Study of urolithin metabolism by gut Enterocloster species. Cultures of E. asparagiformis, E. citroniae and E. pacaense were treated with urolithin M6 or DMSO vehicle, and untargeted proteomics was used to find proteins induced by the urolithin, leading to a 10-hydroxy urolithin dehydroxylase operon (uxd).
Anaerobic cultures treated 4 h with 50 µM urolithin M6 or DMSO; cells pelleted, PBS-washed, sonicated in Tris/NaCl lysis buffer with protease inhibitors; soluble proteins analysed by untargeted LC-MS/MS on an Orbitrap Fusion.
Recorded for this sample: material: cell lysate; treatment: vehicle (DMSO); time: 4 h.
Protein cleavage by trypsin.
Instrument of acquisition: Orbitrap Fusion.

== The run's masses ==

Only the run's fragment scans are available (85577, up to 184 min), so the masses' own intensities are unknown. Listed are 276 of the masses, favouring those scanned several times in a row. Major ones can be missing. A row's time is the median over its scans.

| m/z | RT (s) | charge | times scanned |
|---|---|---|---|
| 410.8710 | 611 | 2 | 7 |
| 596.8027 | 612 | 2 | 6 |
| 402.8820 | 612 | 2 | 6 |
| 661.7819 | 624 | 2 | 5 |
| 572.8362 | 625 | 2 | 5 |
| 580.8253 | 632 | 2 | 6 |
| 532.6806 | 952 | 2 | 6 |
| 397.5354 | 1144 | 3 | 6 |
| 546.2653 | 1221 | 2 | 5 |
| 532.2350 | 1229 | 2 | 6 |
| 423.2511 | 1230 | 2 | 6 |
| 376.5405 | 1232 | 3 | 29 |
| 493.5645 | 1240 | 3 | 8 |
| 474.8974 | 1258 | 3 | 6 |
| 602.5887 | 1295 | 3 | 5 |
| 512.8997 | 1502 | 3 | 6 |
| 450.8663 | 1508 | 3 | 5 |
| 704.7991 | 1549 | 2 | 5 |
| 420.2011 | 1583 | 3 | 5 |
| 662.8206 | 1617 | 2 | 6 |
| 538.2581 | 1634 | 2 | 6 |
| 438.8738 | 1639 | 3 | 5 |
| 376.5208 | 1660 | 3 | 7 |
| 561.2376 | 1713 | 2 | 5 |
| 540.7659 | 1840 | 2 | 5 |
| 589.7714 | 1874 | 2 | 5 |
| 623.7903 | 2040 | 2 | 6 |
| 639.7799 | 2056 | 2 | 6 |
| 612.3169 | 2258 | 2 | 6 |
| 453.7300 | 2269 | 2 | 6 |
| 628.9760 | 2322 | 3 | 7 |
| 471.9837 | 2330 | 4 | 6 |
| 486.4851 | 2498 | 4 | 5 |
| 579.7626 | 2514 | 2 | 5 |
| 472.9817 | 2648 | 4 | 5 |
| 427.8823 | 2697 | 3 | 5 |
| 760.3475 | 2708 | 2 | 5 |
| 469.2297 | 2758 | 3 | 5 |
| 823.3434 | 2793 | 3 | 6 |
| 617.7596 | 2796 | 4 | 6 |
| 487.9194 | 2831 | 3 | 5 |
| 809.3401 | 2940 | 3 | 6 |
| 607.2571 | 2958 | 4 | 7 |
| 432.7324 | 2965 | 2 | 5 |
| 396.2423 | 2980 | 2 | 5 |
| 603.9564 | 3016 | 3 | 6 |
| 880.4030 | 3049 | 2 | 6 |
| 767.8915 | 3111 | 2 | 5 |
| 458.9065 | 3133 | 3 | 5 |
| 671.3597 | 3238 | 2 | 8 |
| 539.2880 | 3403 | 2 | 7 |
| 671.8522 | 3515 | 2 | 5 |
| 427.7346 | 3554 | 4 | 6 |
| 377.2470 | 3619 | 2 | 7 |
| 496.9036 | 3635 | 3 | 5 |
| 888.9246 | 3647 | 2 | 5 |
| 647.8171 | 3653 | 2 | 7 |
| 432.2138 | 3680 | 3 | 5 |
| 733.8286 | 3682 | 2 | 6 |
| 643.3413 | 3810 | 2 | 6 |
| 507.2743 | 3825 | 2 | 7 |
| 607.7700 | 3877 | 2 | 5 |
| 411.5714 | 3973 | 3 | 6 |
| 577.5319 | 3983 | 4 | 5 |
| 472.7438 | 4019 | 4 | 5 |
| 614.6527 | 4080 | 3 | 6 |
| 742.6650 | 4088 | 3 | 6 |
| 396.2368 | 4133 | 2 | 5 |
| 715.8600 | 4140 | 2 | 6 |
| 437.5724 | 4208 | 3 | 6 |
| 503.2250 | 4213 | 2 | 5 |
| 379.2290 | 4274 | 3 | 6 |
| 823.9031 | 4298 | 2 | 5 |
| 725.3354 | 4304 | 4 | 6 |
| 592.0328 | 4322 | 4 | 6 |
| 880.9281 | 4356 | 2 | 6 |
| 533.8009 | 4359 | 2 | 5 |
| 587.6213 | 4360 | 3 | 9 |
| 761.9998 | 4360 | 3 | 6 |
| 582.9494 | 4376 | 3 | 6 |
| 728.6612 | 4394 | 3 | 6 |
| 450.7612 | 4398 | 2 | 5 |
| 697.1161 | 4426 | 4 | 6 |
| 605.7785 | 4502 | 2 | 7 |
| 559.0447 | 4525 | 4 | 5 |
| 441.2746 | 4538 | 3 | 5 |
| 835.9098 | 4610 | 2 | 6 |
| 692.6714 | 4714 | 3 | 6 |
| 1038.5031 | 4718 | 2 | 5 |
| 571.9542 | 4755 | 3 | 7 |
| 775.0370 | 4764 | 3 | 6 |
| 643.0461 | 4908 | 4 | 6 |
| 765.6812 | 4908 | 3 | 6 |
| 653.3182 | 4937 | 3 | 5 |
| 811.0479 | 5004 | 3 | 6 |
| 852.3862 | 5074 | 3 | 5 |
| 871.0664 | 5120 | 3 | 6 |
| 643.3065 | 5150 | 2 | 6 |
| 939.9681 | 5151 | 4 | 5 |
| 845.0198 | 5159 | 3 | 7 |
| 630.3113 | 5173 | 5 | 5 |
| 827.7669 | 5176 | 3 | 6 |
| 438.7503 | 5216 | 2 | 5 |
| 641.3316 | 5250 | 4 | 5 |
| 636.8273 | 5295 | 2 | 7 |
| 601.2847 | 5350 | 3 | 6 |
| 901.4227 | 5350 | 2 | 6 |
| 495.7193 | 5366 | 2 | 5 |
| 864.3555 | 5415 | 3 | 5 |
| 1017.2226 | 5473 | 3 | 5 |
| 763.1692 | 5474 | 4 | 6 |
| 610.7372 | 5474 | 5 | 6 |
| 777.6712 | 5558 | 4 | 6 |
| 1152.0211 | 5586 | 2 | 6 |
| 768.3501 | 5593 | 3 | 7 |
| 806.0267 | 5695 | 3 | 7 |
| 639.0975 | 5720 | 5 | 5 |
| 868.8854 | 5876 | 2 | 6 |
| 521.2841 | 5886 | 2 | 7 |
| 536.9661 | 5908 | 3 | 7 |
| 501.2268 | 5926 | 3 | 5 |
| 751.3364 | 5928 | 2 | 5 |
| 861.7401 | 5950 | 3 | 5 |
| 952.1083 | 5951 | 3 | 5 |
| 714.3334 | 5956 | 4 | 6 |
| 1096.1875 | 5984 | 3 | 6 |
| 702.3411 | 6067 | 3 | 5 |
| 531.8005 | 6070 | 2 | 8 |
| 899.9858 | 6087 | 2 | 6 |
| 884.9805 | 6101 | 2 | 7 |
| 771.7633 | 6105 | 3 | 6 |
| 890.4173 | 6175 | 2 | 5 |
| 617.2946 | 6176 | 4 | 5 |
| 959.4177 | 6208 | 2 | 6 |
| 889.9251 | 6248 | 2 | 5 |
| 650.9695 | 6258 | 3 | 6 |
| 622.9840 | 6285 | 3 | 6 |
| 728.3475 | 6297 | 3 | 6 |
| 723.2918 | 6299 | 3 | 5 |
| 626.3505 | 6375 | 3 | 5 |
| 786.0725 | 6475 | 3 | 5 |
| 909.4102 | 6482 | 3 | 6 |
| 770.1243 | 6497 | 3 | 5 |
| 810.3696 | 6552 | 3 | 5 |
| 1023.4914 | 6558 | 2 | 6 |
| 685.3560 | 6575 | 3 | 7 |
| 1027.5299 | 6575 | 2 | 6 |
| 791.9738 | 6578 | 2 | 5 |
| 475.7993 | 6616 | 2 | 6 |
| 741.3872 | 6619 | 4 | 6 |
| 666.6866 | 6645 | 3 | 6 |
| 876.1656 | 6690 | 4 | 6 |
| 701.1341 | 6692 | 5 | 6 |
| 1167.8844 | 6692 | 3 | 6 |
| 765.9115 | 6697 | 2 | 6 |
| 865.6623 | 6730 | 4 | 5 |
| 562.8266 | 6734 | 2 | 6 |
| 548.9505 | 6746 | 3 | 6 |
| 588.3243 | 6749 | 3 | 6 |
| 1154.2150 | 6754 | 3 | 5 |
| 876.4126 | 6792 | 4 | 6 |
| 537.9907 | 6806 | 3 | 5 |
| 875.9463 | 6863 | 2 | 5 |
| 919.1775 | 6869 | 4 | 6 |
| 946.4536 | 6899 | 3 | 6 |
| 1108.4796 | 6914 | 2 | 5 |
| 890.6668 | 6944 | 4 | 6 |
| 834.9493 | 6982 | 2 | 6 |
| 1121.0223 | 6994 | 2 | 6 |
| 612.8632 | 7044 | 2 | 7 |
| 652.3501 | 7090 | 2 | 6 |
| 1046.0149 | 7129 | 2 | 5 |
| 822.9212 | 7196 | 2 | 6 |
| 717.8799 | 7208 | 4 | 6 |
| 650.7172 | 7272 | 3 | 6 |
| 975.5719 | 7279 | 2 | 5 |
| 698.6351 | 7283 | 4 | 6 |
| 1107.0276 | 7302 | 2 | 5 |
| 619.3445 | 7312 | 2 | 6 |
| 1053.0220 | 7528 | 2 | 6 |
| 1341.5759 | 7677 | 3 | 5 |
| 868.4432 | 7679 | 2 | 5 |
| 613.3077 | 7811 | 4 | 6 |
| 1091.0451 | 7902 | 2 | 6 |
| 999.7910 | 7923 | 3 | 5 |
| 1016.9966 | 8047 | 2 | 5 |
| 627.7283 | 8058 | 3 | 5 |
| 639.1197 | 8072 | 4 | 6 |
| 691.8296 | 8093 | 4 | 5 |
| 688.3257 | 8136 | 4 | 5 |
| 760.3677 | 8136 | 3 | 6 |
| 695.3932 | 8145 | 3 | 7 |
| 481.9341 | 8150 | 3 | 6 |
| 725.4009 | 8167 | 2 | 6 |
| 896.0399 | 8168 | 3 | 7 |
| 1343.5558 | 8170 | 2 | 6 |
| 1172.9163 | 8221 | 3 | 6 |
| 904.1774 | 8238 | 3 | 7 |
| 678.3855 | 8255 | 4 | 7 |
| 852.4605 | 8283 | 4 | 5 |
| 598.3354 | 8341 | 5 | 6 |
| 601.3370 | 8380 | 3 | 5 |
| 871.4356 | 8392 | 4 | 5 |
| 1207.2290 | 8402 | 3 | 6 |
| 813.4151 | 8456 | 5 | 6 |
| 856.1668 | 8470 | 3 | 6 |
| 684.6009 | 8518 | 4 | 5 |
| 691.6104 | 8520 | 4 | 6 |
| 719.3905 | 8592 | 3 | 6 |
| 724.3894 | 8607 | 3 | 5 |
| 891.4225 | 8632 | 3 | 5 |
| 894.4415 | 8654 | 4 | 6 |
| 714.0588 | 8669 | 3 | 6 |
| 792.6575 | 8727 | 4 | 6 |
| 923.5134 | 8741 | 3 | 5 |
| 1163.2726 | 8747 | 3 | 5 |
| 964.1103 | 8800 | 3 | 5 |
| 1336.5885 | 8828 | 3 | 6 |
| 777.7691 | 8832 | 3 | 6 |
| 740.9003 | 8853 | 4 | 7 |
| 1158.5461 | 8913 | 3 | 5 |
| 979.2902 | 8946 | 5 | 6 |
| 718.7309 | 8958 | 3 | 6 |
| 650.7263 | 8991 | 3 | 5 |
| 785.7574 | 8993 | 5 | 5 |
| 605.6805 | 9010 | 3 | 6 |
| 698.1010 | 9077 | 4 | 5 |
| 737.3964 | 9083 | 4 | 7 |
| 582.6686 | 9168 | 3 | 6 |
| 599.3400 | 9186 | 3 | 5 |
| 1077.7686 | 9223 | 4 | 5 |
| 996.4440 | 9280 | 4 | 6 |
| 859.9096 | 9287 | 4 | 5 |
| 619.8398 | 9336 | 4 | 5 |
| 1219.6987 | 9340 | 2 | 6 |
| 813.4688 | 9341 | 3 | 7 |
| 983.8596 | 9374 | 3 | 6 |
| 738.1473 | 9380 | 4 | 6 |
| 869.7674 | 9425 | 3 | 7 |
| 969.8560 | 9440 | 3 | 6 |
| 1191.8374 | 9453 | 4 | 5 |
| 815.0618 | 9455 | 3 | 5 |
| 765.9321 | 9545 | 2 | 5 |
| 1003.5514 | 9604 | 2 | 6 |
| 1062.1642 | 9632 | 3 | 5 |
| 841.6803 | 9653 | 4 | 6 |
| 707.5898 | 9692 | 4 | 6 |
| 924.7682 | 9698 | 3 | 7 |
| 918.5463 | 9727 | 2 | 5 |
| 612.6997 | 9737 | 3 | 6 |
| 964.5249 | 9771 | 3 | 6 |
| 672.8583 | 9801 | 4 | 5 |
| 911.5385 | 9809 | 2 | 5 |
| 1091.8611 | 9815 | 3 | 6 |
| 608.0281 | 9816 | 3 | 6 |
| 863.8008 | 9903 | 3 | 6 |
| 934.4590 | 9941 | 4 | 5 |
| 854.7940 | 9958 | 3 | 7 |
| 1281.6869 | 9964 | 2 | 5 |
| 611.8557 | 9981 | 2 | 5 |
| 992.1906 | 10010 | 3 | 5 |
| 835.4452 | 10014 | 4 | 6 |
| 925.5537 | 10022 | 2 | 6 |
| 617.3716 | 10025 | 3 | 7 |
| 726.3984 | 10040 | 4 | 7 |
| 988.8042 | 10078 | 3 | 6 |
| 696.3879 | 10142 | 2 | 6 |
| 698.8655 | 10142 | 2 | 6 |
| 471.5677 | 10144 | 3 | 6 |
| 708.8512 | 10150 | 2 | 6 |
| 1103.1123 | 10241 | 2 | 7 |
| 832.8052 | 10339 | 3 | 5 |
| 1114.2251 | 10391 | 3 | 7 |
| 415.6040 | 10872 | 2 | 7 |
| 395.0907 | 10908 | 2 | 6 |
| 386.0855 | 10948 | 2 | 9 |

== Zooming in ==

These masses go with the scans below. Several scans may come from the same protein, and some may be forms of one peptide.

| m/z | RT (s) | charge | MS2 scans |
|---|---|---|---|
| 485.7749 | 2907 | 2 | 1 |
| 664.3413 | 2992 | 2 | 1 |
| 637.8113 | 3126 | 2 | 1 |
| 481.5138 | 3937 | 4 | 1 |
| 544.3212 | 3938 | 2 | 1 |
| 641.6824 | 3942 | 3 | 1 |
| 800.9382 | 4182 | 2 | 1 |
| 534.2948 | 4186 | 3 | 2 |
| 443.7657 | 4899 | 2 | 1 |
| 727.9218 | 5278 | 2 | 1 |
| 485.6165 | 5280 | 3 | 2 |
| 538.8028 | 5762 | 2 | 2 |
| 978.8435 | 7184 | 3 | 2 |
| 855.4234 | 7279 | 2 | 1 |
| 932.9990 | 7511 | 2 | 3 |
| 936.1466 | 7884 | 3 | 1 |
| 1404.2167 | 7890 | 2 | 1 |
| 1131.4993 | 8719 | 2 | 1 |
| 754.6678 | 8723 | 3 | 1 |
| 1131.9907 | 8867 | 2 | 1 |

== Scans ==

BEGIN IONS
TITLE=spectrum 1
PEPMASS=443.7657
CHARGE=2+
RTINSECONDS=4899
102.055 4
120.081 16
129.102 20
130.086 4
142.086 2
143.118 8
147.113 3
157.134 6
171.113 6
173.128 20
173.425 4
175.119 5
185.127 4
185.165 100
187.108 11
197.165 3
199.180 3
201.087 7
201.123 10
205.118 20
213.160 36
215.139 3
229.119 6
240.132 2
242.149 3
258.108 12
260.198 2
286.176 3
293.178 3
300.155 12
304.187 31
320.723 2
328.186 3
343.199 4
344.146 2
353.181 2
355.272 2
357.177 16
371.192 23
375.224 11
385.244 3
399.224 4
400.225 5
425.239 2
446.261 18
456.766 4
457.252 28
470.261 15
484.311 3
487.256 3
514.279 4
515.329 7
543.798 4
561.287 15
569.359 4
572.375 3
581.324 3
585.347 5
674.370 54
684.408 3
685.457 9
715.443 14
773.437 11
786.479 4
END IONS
Peptide candidates: {"LAVK[+58.0055]VVEA": "35%", "LVLTTDPK": "20%", "something else": "45%"}
From: Large ribosomal subunit protein bL9 (rplI, A0A3E2V3G9, Enterocloster citroniae), if the peptide is right
Interpreted peaks under the best match:
102.055 E immonium
157.134 a2
185.127 b2
201.087 y2-H2O
300.155 y3-H2O
399.224 y4-H2O
569.359 b5
773.437 y7

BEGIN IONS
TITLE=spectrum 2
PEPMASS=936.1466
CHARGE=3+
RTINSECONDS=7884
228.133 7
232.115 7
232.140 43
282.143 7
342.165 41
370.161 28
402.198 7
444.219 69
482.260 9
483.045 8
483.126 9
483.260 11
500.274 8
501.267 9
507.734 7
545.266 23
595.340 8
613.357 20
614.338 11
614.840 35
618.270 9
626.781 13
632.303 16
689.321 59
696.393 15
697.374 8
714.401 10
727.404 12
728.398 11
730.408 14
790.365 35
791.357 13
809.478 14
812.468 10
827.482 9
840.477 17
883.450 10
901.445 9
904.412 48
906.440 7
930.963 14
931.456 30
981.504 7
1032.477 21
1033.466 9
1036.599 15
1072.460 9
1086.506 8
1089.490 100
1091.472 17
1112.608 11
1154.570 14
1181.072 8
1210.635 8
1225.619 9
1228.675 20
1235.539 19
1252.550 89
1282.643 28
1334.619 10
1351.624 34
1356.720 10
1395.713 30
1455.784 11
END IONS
Peptide candidates: {"GGIPTTSILTITSNVVYGQNTGSTPDGR": "99%"}
From: a variant or close relative of Formate acetyltransferase (pflB, A0AA41K558, Enterocloster citroniae)
Interpreted peaks:
228.133 b3
232.140 y2
402.198 int(TSNV)
444.219 y4
500.274 int(PTTSI)
507.734 y10-H2O^2
545.266 y5
613.357 int(PTTSIL)
618.270 y12-NH3^2
626.781 y12^2
632.303 y6
689.321 y7
727.404 b8
790.365 y8
840.477 b9
904.412 y9
1032.477 y10
1036.599 b11-H2O
1072.460 y11-NH3
1089.490 y11
1235.539 y12-NH3
1252.550 y12
1351.624 y13
1356.720 b14
1455.784 b15

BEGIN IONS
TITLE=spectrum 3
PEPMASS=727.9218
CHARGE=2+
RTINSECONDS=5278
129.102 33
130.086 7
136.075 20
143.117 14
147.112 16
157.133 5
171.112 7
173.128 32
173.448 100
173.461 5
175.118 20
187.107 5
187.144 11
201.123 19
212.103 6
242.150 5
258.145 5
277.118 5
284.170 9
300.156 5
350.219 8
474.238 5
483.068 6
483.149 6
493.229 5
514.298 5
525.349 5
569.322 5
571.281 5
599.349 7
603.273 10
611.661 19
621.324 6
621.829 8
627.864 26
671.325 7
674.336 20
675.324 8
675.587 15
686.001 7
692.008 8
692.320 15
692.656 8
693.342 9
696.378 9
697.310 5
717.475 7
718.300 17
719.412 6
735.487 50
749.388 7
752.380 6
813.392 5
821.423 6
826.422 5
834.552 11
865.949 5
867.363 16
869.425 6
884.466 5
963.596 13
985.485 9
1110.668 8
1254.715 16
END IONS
Peptide candidates: {"SIGSFEVPIKLHK": "99%"}
From: Large ribosomal subunit protein bL9 (rplI, A0A3E2V3G9, Enterocloster citroniae)
Interpreted peaks:
129.102 y1-H2O
130.086 y1-NH3
147.112 y1
173.128 a2
201.123 b2
258.145 b3
284.170 y2
474.238 b5-H2O
525.349 y4
599.349 y10^2
603.273 b6-H2O
627.864 y11^2
719.412 precursor-NH3^2
735.487 y6
834.552 y7
963.596 y8
1110.668 y9
1254.715 y11

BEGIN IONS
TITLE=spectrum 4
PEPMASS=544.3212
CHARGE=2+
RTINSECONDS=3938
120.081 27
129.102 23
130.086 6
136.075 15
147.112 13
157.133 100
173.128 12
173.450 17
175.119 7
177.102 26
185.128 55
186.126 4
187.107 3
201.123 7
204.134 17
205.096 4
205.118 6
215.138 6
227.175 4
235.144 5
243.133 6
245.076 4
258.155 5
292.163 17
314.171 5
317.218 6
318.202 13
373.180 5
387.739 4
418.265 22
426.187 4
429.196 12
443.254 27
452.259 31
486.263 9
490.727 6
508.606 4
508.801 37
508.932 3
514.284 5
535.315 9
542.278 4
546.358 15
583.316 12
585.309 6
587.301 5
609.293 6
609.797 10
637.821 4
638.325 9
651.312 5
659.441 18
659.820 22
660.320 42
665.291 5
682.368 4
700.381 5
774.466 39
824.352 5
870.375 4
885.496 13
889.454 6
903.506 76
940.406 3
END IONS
Peptide candidates: {"ALEDLKTLGK": "99%"}
From: a variant or close relative of Formate acetyltransferase (pflB, A0AA41K558, Enterocloster citroniae)
Interpreted peaks:
129.102 y1-H2O
130.086 y1-NH3
147.112 y1
157.133 a2
185.128 b2
187.107 y2-NH3
204.134 y2
215.138 int(TL)
243.133 int(LE)
245.076 int(ED)
314.171 b3
317.218 y3
387.739 y7^2
418.265 y4
429.196 b4
443.254 y8-H2O^2
452.259 y8^2
508.801 y9^2
514.284 a5
535.315 precursor-H2O^2
542.278 b5
546.358 y5
659.441 y6
774.466 y7
885.496 y8-H2O
903.506 y8

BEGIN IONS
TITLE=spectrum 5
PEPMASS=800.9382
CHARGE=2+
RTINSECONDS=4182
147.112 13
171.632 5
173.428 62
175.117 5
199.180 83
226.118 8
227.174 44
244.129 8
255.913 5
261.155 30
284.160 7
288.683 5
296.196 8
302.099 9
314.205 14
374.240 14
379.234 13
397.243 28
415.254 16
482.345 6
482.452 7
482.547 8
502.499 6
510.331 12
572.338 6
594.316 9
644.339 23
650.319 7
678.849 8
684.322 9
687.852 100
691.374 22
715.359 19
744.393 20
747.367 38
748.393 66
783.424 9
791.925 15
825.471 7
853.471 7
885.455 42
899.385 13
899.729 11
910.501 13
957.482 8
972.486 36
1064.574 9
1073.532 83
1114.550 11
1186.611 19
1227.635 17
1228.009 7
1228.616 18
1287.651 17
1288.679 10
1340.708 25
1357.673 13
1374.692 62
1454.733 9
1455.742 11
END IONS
Peptide candidates: {"IISTITSHGPGYLNK": "99%"}
From: a variant or close relative of Formate acetyltransferase (pflB, A0AA41K558, Enterocloster citroniae)
Interpreted peaks:
147.112 y1
199.180 a2
227.174 b2
244.129 y2-NH3
261.155 y2
296.196 b3-H2O
314.205 b3
374.240 y3
397.243 b4-H2O
415.254 b4
510.331 b5-H2O
594.316 y5
644.339 y12^2
678.849 y13-H2O^2
687.852 y13^2
691.374 y6
744.393 y14^2
748.393 y7
791.925 precursor-H2O^2
853.471 b8
885.455 y8
910.501 b9
972.486 y9
1064.574 b11
1073.532 y10
1186.611 y11
1227.635 b12
1287.651 y12
1340.708 b13
1357.673 y13-NH3
1374.692 y13

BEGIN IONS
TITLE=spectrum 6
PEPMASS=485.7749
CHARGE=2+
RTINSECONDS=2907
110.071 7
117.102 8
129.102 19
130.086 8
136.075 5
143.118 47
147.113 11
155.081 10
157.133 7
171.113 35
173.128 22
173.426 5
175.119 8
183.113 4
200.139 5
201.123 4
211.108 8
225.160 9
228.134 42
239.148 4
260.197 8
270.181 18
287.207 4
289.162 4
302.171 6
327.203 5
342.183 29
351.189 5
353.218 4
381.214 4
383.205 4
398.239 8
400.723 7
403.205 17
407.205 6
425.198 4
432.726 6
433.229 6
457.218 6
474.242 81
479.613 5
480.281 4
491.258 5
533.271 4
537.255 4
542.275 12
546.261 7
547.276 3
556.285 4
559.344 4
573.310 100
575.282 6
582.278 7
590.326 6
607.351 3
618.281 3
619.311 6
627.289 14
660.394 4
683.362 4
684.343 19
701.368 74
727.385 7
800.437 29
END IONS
Peptide candidates: {"GIVQVANNR": "99%"}
From: ATP synthase epsilon chain (atpC, A0ABV1DE96, Enterocloster hominis)
Interpreted peaks:
143.118 a2
171.113 b2
175.119 y1
200.139 int(VQ-CO)
228.134 int(VQ)
270.181 b3
289.162 y2
327.203 int(VQV)
351.189 y6^2
381.214 b4-NH3
398.239 b4
400.723 y7^2
403.205 y3
457.218 y4-NH3
474.242 y4
480.281 b5-NH3
556.285 y5-NH3
573.310 y5
684.343 y6-NH3
701.368 y6
800.437 y7

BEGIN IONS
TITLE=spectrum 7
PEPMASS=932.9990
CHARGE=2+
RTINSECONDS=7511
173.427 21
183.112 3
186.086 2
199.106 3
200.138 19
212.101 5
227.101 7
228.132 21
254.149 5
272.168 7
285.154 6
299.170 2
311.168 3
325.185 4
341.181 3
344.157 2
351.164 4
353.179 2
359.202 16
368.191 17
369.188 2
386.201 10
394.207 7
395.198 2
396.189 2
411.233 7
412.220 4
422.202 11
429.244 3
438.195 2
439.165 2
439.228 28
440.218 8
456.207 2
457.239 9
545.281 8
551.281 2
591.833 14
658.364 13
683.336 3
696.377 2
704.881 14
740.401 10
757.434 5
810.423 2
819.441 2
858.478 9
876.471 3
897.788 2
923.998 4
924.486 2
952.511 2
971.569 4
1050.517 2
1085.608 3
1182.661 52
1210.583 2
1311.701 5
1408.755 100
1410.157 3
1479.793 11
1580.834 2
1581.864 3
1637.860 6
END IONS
Peptide candidates: {"NLGTAPEPNLTVLWSPR": "99%"}
From: a variant or close relative of Formate acetyltransferase (pflB, A0AA41K558, Enterocloster citroniae)
Interpreted peaks:
199.106 int(PE-CO)
200.138 a2
212.101 int(PN)
227.101 int(PE)
228.132 b2
272.168 y2
285.154 b3
325.185 int(PNL)
359.202 y3
368.191 b4-H2O
386.201 b4
429.244 a5
438.195 int(PEPN)
439.228 b5-H2O
440.218 b5-NH3
457.239 b5
545.281 y4
551.281 int(PEPNL)
591.833 y10^2
658.364 y5
683.336 b7
704.881 y12^2
740.401 y13^2
757.434 y6
810.423 y15-H2O^2
819.441 y15^2
858.478 y7
923.998 precursor-H2O^2
924.486 precursor-NH3^2
971.569 y8
1085.608 y9
1182.661 y10
1311.701 y11
1408.755 y12
1479.793 y13
1580.834 y14
1637.860 y15

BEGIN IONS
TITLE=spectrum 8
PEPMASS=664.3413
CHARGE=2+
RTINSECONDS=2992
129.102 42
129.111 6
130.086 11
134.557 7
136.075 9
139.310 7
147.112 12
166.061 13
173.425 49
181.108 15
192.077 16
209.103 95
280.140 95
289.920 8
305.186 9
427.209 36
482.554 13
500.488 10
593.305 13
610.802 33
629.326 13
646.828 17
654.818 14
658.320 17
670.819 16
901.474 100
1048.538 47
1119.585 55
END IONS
Peptide candidates: {"AHAFPSQLSGGQK": "90%"}
From: Amino acid ABC transporter ATP-binding protein (WMQ36_02360, A0ABV1D098, Enterocloster hominis)
Interpreted peaks:
129.102 y1-H2O
130.086 y1-NH3
147.112 y1
181.108 a2
209.103 b2
280.140 b3
427.209 b4
901.474 y9
1048.538 y10
1119.585 y11

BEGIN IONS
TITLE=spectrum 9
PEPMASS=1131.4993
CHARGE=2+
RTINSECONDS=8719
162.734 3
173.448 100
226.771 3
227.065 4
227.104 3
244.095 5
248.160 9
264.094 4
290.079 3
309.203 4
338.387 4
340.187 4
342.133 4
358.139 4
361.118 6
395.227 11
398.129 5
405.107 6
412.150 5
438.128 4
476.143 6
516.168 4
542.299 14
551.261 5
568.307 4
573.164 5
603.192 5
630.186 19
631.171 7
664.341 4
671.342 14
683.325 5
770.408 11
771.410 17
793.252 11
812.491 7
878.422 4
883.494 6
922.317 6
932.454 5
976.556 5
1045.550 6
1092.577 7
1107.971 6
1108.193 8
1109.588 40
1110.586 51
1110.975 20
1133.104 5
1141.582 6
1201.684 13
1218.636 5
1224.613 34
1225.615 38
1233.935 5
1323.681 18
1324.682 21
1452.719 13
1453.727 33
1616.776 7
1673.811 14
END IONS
Peptide candidates: {"AC[+58.0055]QDNGYEVDPEIVEFFTK": "90%"}
From: a variant or close relative of Formate acetyltransferase (pflB, A0AA41K558, Enterocloster citroniae)
Interpreted peaks:
248.160 y2
340.187 int(PEI)
361.118 b3
395.227 y3
405.107 int(C[+58.0055]QD)
476.143 b4
542.299 y4
573.164 b5-NH3
630.186 b6-NH3
671.342 y5
770.408 y6
793.252 b7-NH3
883.494 y7
1092.577 y9-NH3
1109.588 y9
1110.586 y9+i
1224.613 y10
1225.615 y10+i
1323.681 y11
1324.682 y11+i
1452.719 y12

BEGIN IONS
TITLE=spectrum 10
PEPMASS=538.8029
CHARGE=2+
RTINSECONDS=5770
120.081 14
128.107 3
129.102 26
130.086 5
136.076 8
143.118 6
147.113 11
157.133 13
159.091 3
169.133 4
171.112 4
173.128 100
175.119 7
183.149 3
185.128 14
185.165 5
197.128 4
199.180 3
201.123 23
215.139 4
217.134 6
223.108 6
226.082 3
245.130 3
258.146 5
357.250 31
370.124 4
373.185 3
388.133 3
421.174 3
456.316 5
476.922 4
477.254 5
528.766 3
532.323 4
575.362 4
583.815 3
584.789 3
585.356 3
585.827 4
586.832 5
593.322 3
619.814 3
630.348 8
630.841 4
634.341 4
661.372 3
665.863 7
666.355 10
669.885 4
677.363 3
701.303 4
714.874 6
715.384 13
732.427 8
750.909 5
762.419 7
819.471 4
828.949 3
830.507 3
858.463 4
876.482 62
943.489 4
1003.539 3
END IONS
Compared with scan 3, this peptide measures about 378.24 Da lighter. Recurring here: scan 3's b2, b3 and y1. Shifted by that mass: scan 3's y6 to 357.250 (y3 here), y7 to 456.316 (y4 here), y8 to 585.356 (y5 here), y9 to 732.427 (y6 here), y11 to 876.482 (y8 here).
Peptide candidates: {"SIGSFEVPIK": "99%"}
From: Large ribosomal subunit protein bL9 (rplI, A0A3E2V3G9, Enterocloster citroniae)
Interpreted peaks:
120.081 F immonium
129.102 y1-H2O
130.086 y1-NH3
143.118 int(IG-CO)
147.113 y1
169.133 int(VP-CO)
171.112 int(IG)
173.128 a2
197.128 int(VP)
201.123 b2
258.146 b3
357.250 y3
421.174 int(GSFE)
456.316 y4
585.356 y5
732.427 y6
858.463 y8-H2O
876.482 y8

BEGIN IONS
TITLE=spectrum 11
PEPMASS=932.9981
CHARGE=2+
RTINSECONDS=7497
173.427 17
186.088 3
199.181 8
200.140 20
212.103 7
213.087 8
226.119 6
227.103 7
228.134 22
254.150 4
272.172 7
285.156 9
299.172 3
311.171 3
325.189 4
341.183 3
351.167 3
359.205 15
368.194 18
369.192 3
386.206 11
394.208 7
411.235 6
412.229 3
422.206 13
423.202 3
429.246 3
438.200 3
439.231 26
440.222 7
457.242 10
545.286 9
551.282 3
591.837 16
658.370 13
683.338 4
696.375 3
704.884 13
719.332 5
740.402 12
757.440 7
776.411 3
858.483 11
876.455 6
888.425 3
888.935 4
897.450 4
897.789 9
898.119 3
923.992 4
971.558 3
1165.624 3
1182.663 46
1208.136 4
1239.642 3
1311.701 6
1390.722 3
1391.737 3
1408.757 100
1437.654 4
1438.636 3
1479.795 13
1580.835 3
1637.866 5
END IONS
The same precursor as scan 7 and at about the same time. Recurring here: that scan's y10^2, y11, y12, y12^2, y13, y13^2, y14 and y15.
Peptide candidates: {"NLGTAPEPNLTVLWSPR": "99%"}
From: a variant or close relative of Formate acetyltransferase (pflB, A0AA41K558, Enterocloster citroniae)
Interpreted peaks:
200.140 a2
212.103 int(PN)
227.103 int(PE)
228.134 b2
272.172 y2
285.156 b3
325.189 int(PNL)
359.205 y3
368.194 b4-H2O
386.206 b4
429.246 a5
438.200 int(PEPN)
439.231 b5-H2O
457.242 b5
545.286 y4
551.282 int(PEPNL)
591.837 y10^2
658.370 y5
683.338 b7
696.375 y12-NH3^2
704.884 y12^2
740.402 y13^2
757.440 y6
858.483 y7
923.992 precursor-H2O^2
971.558 y8
1165.624 y10-NH3
1182.663 y10
1311.701 y11
1391.737 y12-NH3
1408.757 y12
1479.795 y13
1580.835 y14
1637.866 y15

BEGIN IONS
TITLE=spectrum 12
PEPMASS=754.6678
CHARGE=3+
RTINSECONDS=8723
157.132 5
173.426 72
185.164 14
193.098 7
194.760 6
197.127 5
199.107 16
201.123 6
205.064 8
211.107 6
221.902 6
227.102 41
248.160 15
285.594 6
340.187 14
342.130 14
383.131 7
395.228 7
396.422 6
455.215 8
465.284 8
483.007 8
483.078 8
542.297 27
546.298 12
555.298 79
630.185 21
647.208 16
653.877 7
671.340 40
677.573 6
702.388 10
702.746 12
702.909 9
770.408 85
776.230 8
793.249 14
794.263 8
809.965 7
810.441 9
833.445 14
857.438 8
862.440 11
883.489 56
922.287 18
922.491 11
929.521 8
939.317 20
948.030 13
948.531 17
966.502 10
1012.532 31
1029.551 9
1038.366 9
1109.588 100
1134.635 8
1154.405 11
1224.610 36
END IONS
The same neutral mass as scan 9, in a different charge state and at about the same time. Recurring here: that scan's y2, y3, y4, y5, y6, y7, y9 and y10.
Peptide candidates: {"AC[+58.0055]QDNGYEVDPEIVEFFTK": "90%"}
From: a variant or close relative of Formate acetyltransferase (pflB, A0AA41K558, Enterocloster citroniae)
Interpreted peaks:
199.107 int(PE-CO)
205.064 a2
227.102 int(PE)
248.160 y2
340.187 int(PEI)
342.130 int(DPE)
395.228 y3
455.215 int(DPEI)
542.297 y4
555.298 y9^2
630.185 b6-NH3
647.208 b6
671.340 y5
770.408 y6
793.249 b7-NH3
883.489 y7
922.287 b8-NH3
939.317 b8
1012.532 y8
1109.588 y9
1224.610 y10

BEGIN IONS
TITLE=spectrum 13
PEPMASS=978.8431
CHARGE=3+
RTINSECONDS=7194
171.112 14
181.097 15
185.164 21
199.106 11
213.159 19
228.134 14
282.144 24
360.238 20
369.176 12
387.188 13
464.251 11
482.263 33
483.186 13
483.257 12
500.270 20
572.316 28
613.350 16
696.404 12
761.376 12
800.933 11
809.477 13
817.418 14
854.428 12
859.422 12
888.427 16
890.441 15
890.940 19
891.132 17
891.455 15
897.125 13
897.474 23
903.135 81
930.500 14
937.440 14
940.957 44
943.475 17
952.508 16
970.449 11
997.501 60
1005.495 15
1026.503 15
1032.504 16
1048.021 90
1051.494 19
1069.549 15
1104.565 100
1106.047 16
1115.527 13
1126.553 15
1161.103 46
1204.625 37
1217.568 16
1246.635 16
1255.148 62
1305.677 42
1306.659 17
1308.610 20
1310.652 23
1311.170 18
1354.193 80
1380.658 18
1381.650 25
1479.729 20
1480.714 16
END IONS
Relative to scan 2, this peptide measures about 128.09 Da heavier. Recurring here: that scan's b3. Moved by the same mass: that scan's y2 to 360.238 (y3 here), y4 to 572.316 (y5 here), y7 to 817.418 (y8 here), y9 to 1032.504 (y10 here), y11 to 1217.568 (y12 here).
Peptide candidates: {"GGIPTTSILTITSNVVYGQNTGSTPDGRK": "99%"}
From: a variant or close relative of Formate acetyltransferase (pflB, A0AA41K558, Enterocloster citroniae)
Interpreted peaks:
171.112 int(GI)
181.097 int(PT-H2O)
199.106 int(PT)
228.134 b3
360.238 y3
387.188 int(PTTS)
500.270 int(PTTSI)
572.316 y5
817.418 y8
890.441 y17^2
890.940 y17^2+i
903.135 y26^3
940.957 y18^2
997.501 y19^2
1032.504 y10
1048.021 y20^2
1104.565 y21^2
1161.103 y22^2
1204.625 y23^2
1217.568 y12
1246.635 y24-NH3^2
1255.148 y24^2
1305.677 y25^2
1354.193 y26^2
1380.658 y13
1381.650 y13+i
1479.729 y14

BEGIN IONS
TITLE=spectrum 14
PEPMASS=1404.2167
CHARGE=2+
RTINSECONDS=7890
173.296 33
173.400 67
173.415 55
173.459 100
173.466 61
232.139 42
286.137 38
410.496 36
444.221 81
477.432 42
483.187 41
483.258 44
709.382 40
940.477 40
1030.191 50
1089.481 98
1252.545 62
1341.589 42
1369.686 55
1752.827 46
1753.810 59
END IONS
Peptide candidates: {"GGIPTTSILTITSNVVYGQNTGSTPDGR selected as M+1": "60%", "something else": "40%"}
From: a variant or close relative of Formate acetyltransferase (pflB, A0AA41K558, Enterocloster citroniae), if the peptide is right
Interpreted peaks:
232.139 y2
286.137 int(STP)
444.221 y4
709.382 b8-H2O
1089.481 y11
1252.545 y12
1752.827 y17

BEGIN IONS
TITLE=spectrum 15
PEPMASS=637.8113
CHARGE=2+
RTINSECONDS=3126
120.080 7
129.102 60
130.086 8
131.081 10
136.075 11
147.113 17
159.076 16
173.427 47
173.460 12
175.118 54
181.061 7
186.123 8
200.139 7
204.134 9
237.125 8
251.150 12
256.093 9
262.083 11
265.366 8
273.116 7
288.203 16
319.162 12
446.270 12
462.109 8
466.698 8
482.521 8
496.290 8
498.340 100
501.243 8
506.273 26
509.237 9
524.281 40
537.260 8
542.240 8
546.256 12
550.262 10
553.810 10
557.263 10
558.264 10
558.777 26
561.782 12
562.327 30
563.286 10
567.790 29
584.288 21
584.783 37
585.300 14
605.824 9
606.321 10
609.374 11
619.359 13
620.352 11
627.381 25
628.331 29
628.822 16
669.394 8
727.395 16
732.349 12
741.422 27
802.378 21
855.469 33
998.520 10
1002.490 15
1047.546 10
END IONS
Peptide candidates: {"SANM[+15.9949]NNEPLIR": "99%"}
From: Amino acid ABC transporter ATP-binding protein (WMQ36_02360, A0ABV1D098, Enterocloster hominis)
Interpreted peaks:
131.081 a2
159.076 b2
175.118 y1
256.093 b3-NH3
273.116 b3
288.203 y2
498.340 y4
550.262 y9-NH3^2
558.777 y9^2
609.374 y5-H2O
627.381 y5
741.422 y6
855.469 y7
1002.490 y8

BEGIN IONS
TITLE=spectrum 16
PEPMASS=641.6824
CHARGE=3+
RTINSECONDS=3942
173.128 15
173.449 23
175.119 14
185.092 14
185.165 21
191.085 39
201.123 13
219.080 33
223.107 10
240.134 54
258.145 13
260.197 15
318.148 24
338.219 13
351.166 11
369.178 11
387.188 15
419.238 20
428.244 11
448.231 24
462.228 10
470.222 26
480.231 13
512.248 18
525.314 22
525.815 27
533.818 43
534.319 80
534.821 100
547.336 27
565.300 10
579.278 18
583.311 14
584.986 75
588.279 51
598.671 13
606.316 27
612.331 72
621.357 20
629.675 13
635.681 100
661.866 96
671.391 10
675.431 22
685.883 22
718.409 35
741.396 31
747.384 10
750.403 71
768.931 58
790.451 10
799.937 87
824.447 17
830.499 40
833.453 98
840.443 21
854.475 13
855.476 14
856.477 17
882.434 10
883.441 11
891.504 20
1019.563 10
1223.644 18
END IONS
Peptide candidates: {"EKETIVGFQTDKPFKR": "99%"}
From: a variant or close relative of Formate acetyltransferase (pflB, A0AA41K558, Enterocloster citroniae)
Interpreted peaks:
175.119 y1
185.092 b3-H2O^2
240.134 b2-H2O
258.145 b2
338.219 y5^2
369.178 b3-H2O
387.188 b3
470.222 b4-H2O
547.336 y4
583.311 b5-H2O
598.671 y15^3
612.331 y10^2
635.681 precursor-H2O^3
661.866 y11^2
675.431 y5
718.409 y12^2
768.931 y13^2
790.451 y6
824.447 y14-H2O^2
833.453 y14^2
891.504 y7
1019.563 y8
1223.644 y10

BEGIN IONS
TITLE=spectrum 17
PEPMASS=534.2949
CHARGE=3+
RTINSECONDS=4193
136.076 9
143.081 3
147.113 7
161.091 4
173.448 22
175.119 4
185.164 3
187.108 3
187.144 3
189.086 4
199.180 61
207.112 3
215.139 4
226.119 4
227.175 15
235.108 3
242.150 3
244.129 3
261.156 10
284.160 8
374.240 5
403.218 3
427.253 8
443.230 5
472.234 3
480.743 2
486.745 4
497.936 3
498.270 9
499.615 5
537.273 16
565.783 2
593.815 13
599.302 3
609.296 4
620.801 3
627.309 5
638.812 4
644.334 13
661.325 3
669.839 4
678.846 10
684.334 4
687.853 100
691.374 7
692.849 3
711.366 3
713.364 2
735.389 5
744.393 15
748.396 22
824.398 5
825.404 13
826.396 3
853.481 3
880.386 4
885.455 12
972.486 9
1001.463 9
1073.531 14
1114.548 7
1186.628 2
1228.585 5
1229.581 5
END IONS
The same neutral mass as scan 5, in a different charge state and at about the same time. Shared peaks include that scan's y7, y8, y9, y10, y11, y12^2, y13^2 and y14^2.
Peptide candidates: {"IISTITSHGPGYLNK": "99%"}
From: a variant or close relative of Formate acetyltransferase (pflB, A0AA41K558, Enterocloster citroniae)
Interpreted peaks:
136.076 Y immonium
147.113 y1
161.091 int(ST-CO)
187.144 int(TI-CO)
189.086 int(ST)
199.180 a2
215.139 int(TI)
227.175 b2
244.129 y2-NH3
261.156 y2
374.240 y3
403.218 int(STIT)
443.230 y8^2
486.745 y9^2
537.273 y10^2
593.815 y11^2
644.334 y12^2
678.846 y13-H2O^2
687.853 y13^2
691.374 y6
735.389 y14-H2O^2
744.393 y14^2
748.396 y7
853.481 b8
885.455 y8
972.486 y9
1073.531 y10
1186.628 y11

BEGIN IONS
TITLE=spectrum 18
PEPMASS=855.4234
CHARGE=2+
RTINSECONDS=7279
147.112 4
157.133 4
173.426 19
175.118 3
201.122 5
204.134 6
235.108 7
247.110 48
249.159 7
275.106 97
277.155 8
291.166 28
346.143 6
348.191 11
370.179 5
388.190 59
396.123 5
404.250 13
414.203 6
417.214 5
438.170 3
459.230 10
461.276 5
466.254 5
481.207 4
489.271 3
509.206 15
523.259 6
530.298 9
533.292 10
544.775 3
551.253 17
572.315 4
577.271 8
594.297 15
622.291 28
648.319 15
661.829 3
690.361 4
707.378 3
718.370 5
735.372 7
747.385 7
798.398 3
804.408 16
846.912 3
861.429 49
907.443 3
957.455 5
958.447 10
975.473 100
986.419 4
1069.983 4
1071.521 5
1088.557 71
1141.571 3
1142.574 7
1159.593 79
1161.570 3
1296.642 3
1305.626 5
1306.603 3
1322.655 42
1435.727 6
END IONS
Peptide candidates: {"C[+58.0055]LLYAINGGVDEISGK": "90%"}
From: a variant or close relative of Formate acetyltransferase (pflB, A0AA41K558, Enterocloster citroniae)
Interpreted peaks:
147.112 y1
201.122 int(IS)
204.134 y2
235.108 int(YA)
247.110 a2
249.159 int(LY-CO)
275.106 b2
277.155 int(LY)
291.166 y3
348.191 int(LYA)
370.179 b3-H2O
388.190 b3
404.250 y4
461.276 int(LLYA)
523.259 a4
533.292 y5
544.775 y11^2
551.253 b4
594.297 a5
622.291 b5
648.319 y6
661.829 y13^2
707.378 a6
718.370 y14^2
735.372 b6
747.385 y7
804.408 y8
846.912 precursor-NH3^2
861.429 y9
957.455 y10-H2O
958.447 y10-NH3
975.473 y10
1071.521 y11-NH3
1088.557 y11
1141.571 y12-H2O
1142.574 y12-NH3
1159.593 y12
1305.626 y13-NH3
1306.603 b12
1322.655 y13
1435.727 y14

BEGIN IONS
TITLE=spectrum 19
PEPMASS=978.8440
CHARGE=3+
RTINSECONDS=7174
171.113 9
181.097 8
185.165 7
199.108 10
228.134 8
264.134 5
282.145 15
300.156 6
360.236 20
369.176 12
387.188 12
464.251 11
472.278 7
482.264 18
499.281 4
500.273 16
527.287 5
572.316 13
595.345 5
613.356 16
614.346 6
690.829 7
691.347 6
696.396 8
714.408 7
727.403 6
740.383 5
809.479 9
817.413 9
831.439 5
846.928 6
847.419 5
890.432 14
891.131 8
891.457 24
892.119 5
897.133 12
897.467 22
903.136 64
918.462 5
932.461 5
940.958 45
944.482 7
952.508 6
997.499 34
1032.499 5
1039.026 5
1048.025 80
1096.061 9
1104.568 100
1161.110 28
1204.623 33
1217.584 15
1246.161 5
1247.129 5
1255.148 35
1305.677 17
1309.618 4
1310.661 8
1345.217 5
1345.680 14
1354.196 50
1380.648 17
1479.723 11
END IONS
Same precursor as scan 13 and at about the same time. Recurring here: that scan's y20^2, y21^2, y22^2, y23^2, y24^2, y25^2, y26^2 and y26^3.
Peptide candidates: {"GGIPTTSILTITSNVVYGQNTGSTPDGRK": "99%"}
From: a variant or close relative of Formate acetyltransferase (pflB, A0AA41K558, Enterocloster citroniae)
Interpreted peaks:
171.113 int(GI)
181.097 int(PT-H2O)
199.108 int(PT)
228.134 b3
282.145 int(PTT-H2O)
300.156 int(PTT)
360.236 y3
387.188 int(PTTS)
500.273 int(PTTSI)
527.287 b6
572.316 y5
613.356 int(PTTSIL)
690.829 y13^2
727.403 b8
817.413 y8
846.928 y16^2
890.432 y17^2
903.136 y26^3
918.462 y9
940.958 y18^2
997.499 y19^2
1032.499 y10
1039.026 y20-H2O^2
1048.025 y20^2
1096.061 y21-NH3^2
1104.568 y21^2
1161.110 y22^2
1204.623 y23^2
1217.584 y12
1255.148 y24^2
1305.677 y25^2
1345.680 y26-NH3^2
1354.196 y26^2
1380.648 y13
1479.723 y14

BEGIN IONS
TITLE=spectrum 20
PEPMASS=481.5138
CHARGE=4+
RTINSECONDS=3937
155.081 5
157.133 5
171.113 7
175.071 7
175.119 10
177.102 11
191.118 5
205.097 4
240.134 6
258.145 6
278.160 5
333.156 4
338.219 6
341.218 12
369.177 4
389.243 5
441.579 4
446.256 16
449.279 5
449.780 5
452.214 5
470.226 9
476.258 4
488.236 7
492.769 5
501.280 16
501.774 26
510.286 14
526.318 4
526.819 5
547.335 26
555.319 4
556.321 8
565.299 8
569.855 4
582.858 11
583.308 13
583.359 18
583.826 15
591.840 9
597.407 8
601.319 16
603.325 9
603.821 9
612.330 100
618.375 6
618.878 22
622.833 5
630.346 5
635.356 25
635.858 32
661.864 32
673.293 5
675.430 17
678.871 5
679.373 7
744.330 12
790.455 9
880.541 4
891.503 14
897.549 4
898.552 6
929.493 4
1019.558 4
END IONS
The same neutral mass as scan 16, at another charge and at about the same time. Shared peaks include scan 16's y4, y5, y5^2, y6, y7, y8, y10^2 and y11^2.
Peptide candidates: {"EKETIVGFQTDKPFKR": "99%"}
From: a variant or close relative of Formate acetyltransferase (pflB, A0AA41K558, Enterocloster citroniae)
Interpreted peaks:
175.119 y1
177.102 int(GF-CO)
205.097 int(GF)
240.134 b2-H2O
258.145 b2
333.156 int(GFQ)
338.219 y5^2
369.177 b3-H2O
441.579 y11^3
446.256 y7^2
470.226 b4-H2O
488.236 b4
501.280 y8-H2O^2
501.774 y8-NH3^2
510.286 y8^2
547.335 y4
583.308 b5-H2O
601.319 b5
603.325 y10-H2O^2
603.821 y10-NH3^2
612.330 y10^2
661.864 y11^2
675.430 y5
790.455 y6
891.503 y7
1019.558 y8

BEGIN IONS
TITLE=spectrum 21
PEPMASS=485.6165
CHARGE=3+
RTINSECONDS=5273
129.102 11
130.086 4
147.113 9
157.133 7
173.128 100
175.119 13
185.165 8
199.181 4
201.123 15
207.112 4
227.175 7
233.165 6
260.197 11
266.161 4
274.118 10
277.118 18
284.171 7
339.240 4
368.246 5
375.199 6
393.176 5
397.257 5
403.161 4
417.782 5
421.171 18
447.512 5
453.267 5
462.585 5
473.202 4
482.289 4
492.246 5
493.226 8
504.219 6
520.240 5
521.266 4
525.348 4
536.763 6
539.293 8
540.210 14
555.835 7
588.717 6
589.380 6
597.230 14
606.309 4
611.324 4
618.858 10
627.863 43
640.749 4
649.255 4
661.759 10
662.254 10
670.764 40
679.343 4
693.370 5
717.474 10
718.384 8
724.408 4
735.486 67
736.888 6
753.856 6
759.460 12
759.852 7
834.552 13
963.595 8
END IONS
The same neutral mass as scan 3, at another charge and at about the same time. Recurring here: scan 3's b2, y1, y2, y4, y6, y7, y8 and y11^2.
Peptide candidates: {"SIGSFEVPIKLHK": "99%"}
From: Large ribosomal subunit protein bL9 (rplI, A0A3E2V3G9, Enterocloster citroniae)
Interpreted peaks:
129.102 y1-H2O
130.086 y1-NH3
147.113 y1
173.128 a2
201.123 b2
266.161 y2-H2O
277.118 int(FE)
284.171 y2
339.240 int(PIK)
368.246 y6^2
397.257 y3
417.782 y7^2
421.171 int(GSFE)
492.246 b5
525.348 y4
555.835 y9^2
589.380 int(PIKLH)
618.858 y11-H2O^2
627.863 y11^2
735.486 y6
834.552 y7
963.595 y8

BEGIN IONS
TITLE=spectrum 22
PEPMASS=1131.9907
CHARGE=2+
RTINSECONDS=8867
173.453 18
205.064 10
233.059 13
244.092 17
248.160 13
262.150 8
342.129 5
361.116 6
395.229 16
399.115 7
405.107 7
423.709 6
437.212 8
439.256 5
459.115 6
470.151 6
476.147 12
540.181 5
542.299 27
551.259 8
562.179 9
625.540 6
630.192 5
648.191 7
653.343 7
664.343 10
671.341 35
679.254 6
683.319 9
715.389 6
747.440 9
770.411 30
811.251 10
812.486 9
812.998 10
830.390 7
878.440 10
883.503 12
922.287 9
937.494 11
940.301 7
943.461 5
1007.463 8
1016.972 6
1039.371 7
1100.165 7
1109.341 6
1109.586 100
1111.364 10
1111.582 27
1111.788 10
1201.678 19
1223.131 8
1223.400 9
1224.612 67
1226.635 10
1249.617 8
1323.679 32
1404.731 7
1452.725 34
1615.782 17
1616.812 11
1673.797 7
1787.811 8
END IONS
Compared with scan 9, the neutral mass is about 0.98 Da heavier. The peaks in common include that scan's y4, y5, y6, y7, y9, y10, y11 and y12.
Peptide candidates: {"AC[+58.0055]QDN[+0.9840]GYEVDPEIVEFFTK": "75%", "something else": "25%"}
From: a variant or close relative of Formate acetyltransferase (pflB, A0AA41K558, Enterocloster citroniae), if the peptide is right
Interpreted peaks:
205.064 a2
233.059 b2
244.092 int(QD)
248.160 y2
342.129 int(DPE)
361.116 b3
395.229 y3
405.107 int(C[+58.0055]QD)
439.256 int(PEIV)
459.115 b4-NH3
476.147 b4
542.299 y4
630.192 b6-H2O
648.191 b6
653.343 y11-H2O^2
671.341 y5
770.411 y6
811.251 b7
883.503 y7
922.287 b8-H2O
940.301 b8
1007.463 y17-NH3^2
1039.371 b9
1109.586 y9
1224.612 y10
1323.679 y11
1452.725 y12
1615.782 y13
1787.811 y15

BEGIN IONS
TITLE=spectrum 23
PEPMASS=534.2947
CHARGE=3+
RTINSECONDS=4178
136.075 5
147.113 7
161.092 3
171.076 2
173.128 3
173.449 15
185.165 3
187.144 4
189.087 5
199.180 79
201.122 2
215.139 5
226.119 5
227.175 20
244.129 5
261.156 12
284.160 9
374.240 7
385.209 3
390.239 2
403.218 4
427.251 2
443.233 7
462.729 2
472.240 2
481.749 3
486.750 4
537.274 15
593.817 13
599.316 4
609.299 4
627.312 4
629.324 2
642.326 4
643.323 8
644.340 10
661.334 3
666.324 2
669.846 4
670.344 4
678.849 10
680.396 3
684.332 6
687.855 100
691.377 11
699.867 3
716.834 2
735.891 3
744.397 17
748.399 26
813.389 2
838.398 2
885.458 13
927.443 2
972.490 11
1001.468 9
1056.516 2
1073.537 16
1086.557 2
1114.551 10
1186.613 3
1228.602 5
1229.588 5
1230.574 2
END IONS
Same neutral mass as scan 5, in a different charge state and at about the same time. Shared peaks include that scan's y7, y8, y9, y10, y11, y12^2, y13^2 and y14^2.
Peptide candidates: {"IISTITSHGPGYLNK": "99%"}
From: a variant or close relative of Formate acetyltransferase (pflB, A0AA41K558, Enterocloster citroniae)
Interpreted peaks:
136.075 Y immonium
147.113 y1
161.092 int(ST-CO)
171.076 int(ST-H2O)
173.128 int(IS-CO)
187.144 int(TI-CO)
189.087 int(ST)
199.180 a2
201.122 int(IS)
215.139 int(TI)
227.175 b2
244.129 y2-NH3
261.156 y2
374.240 y3
403.218 int(STIT)
443.233 y8^2
486.750 y9^2
537.274 y10^2
593.817 y11^2
644.340 y12^2
678.849 y13-H2O^2
687.855 y13^2
691.377 y6
744.397 y14^2
748.399 y7
885.458 y8
972.490 y9
1056.516 y10-NH3
1073.537 y10
1186.613 y11

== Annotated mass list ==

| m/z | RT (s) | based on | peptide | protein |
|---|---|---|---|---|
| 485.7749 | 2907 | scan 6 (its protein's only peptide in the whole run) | GIVQVANNR | atpC (rests on one peptide) |
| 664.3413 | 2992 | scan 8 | AHAFPSQLSGGQK | Amino acid ABC transporter ATP-binding protein (A0ABV1D098) |
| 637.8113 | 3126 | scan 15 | SANM[+15.9949]NNEPLIR | Amino acid ABC transporter ATP-binding protein (A0ABV1D098) |
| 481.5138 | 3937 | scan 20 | EKETIVGFQTDKPFKR | a variant or close relative of pflB |
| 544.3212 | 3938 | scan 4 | ALEDLKTLGK | a variant or close relative of pflB |
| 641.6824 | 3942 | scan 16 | EKETIVGFQTDKPFKR | a variant or close relative of pflB |
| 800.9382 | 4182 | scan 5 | IISTITSHGPGYLNK | a variant or close relative of pflB |
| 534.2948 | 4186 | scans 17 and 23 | IISTITSHGPGYLNK | a variant or close relative of pflB |
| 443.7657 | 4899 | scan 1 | LAVK[+58.0055]VVEA (only a guess) | rplI, if the peptide is right |
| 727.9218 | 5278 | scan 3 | SIGSFEVPIKLHK | rplI |
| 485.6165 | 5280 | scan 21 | SIGSFEVPIKLHK | rplI |
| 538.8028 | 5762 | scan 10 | SIGSFEVPIK | rplI |
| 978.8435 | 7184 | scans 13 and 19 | GGIPTTSILTITSNVVYGQNTGSTPDGRK | a variant or close relative of pflB |
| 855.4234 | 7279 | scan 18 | C[+58.0055]LLYAINGGVDEISGK | a variant or close relative of pflB |
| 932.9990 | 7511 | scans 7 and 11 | NLGTAPEPNLTVLWSPR | a variant or close relative of pflB |
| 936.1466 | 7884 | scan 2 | GGIPTTSILTITSNVVYGQNTGSTPDGR | a variant or close relative of pflB |
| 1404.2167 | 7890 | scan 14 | GGIPTTSILTITSNVVYGQNTGSTPDGR selected as M+1 (uncertain) | a variant or close relative of pflB, if the peptide is right |
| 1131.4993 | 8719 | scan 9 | AC[+58.0055]QDNGYEVDPEIVEFFTK | a variant or close relative of pflB |
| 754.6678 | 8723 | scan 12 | AC[+58.0055]QDNGYEVDPEIVEFFTK | a variant or close relative of pflB |
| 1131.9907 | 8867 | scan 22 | AC[+58.0055]QDN[+0.9840]GYEVDPEIVEFFTK (uncertain) | a variant or close relative of pflB, if the peptide is right |

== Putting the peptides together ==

- Scans 2, 4, 5, 7, 9, 11, 12, 13, 16, 17, 18, 19, 20 and 23: 8 peptides of Formate acetyltransferase (pflB, A0AA41K558, Enterocloster citroniae) or of its close relatives. Scans 14 and 22 may belong here too.
- Scans 3, 10 and 21: 2 peptides of Large ribosomal subunit protein bL9 (rplI, A0A3E2V3G9, Enterocloster citroniae). These scans cover residues 123-135 of its 148 residues. Scan 1 may belong here too.
- Scans 8 and 15: 2 peptides of Amino acid ABC transporter ATP-binding protein (WMQ36_02360, A0ABV1D098, Enterocloster hominis). These scans cover residues 2-12 and 139-151 of its 249 residues.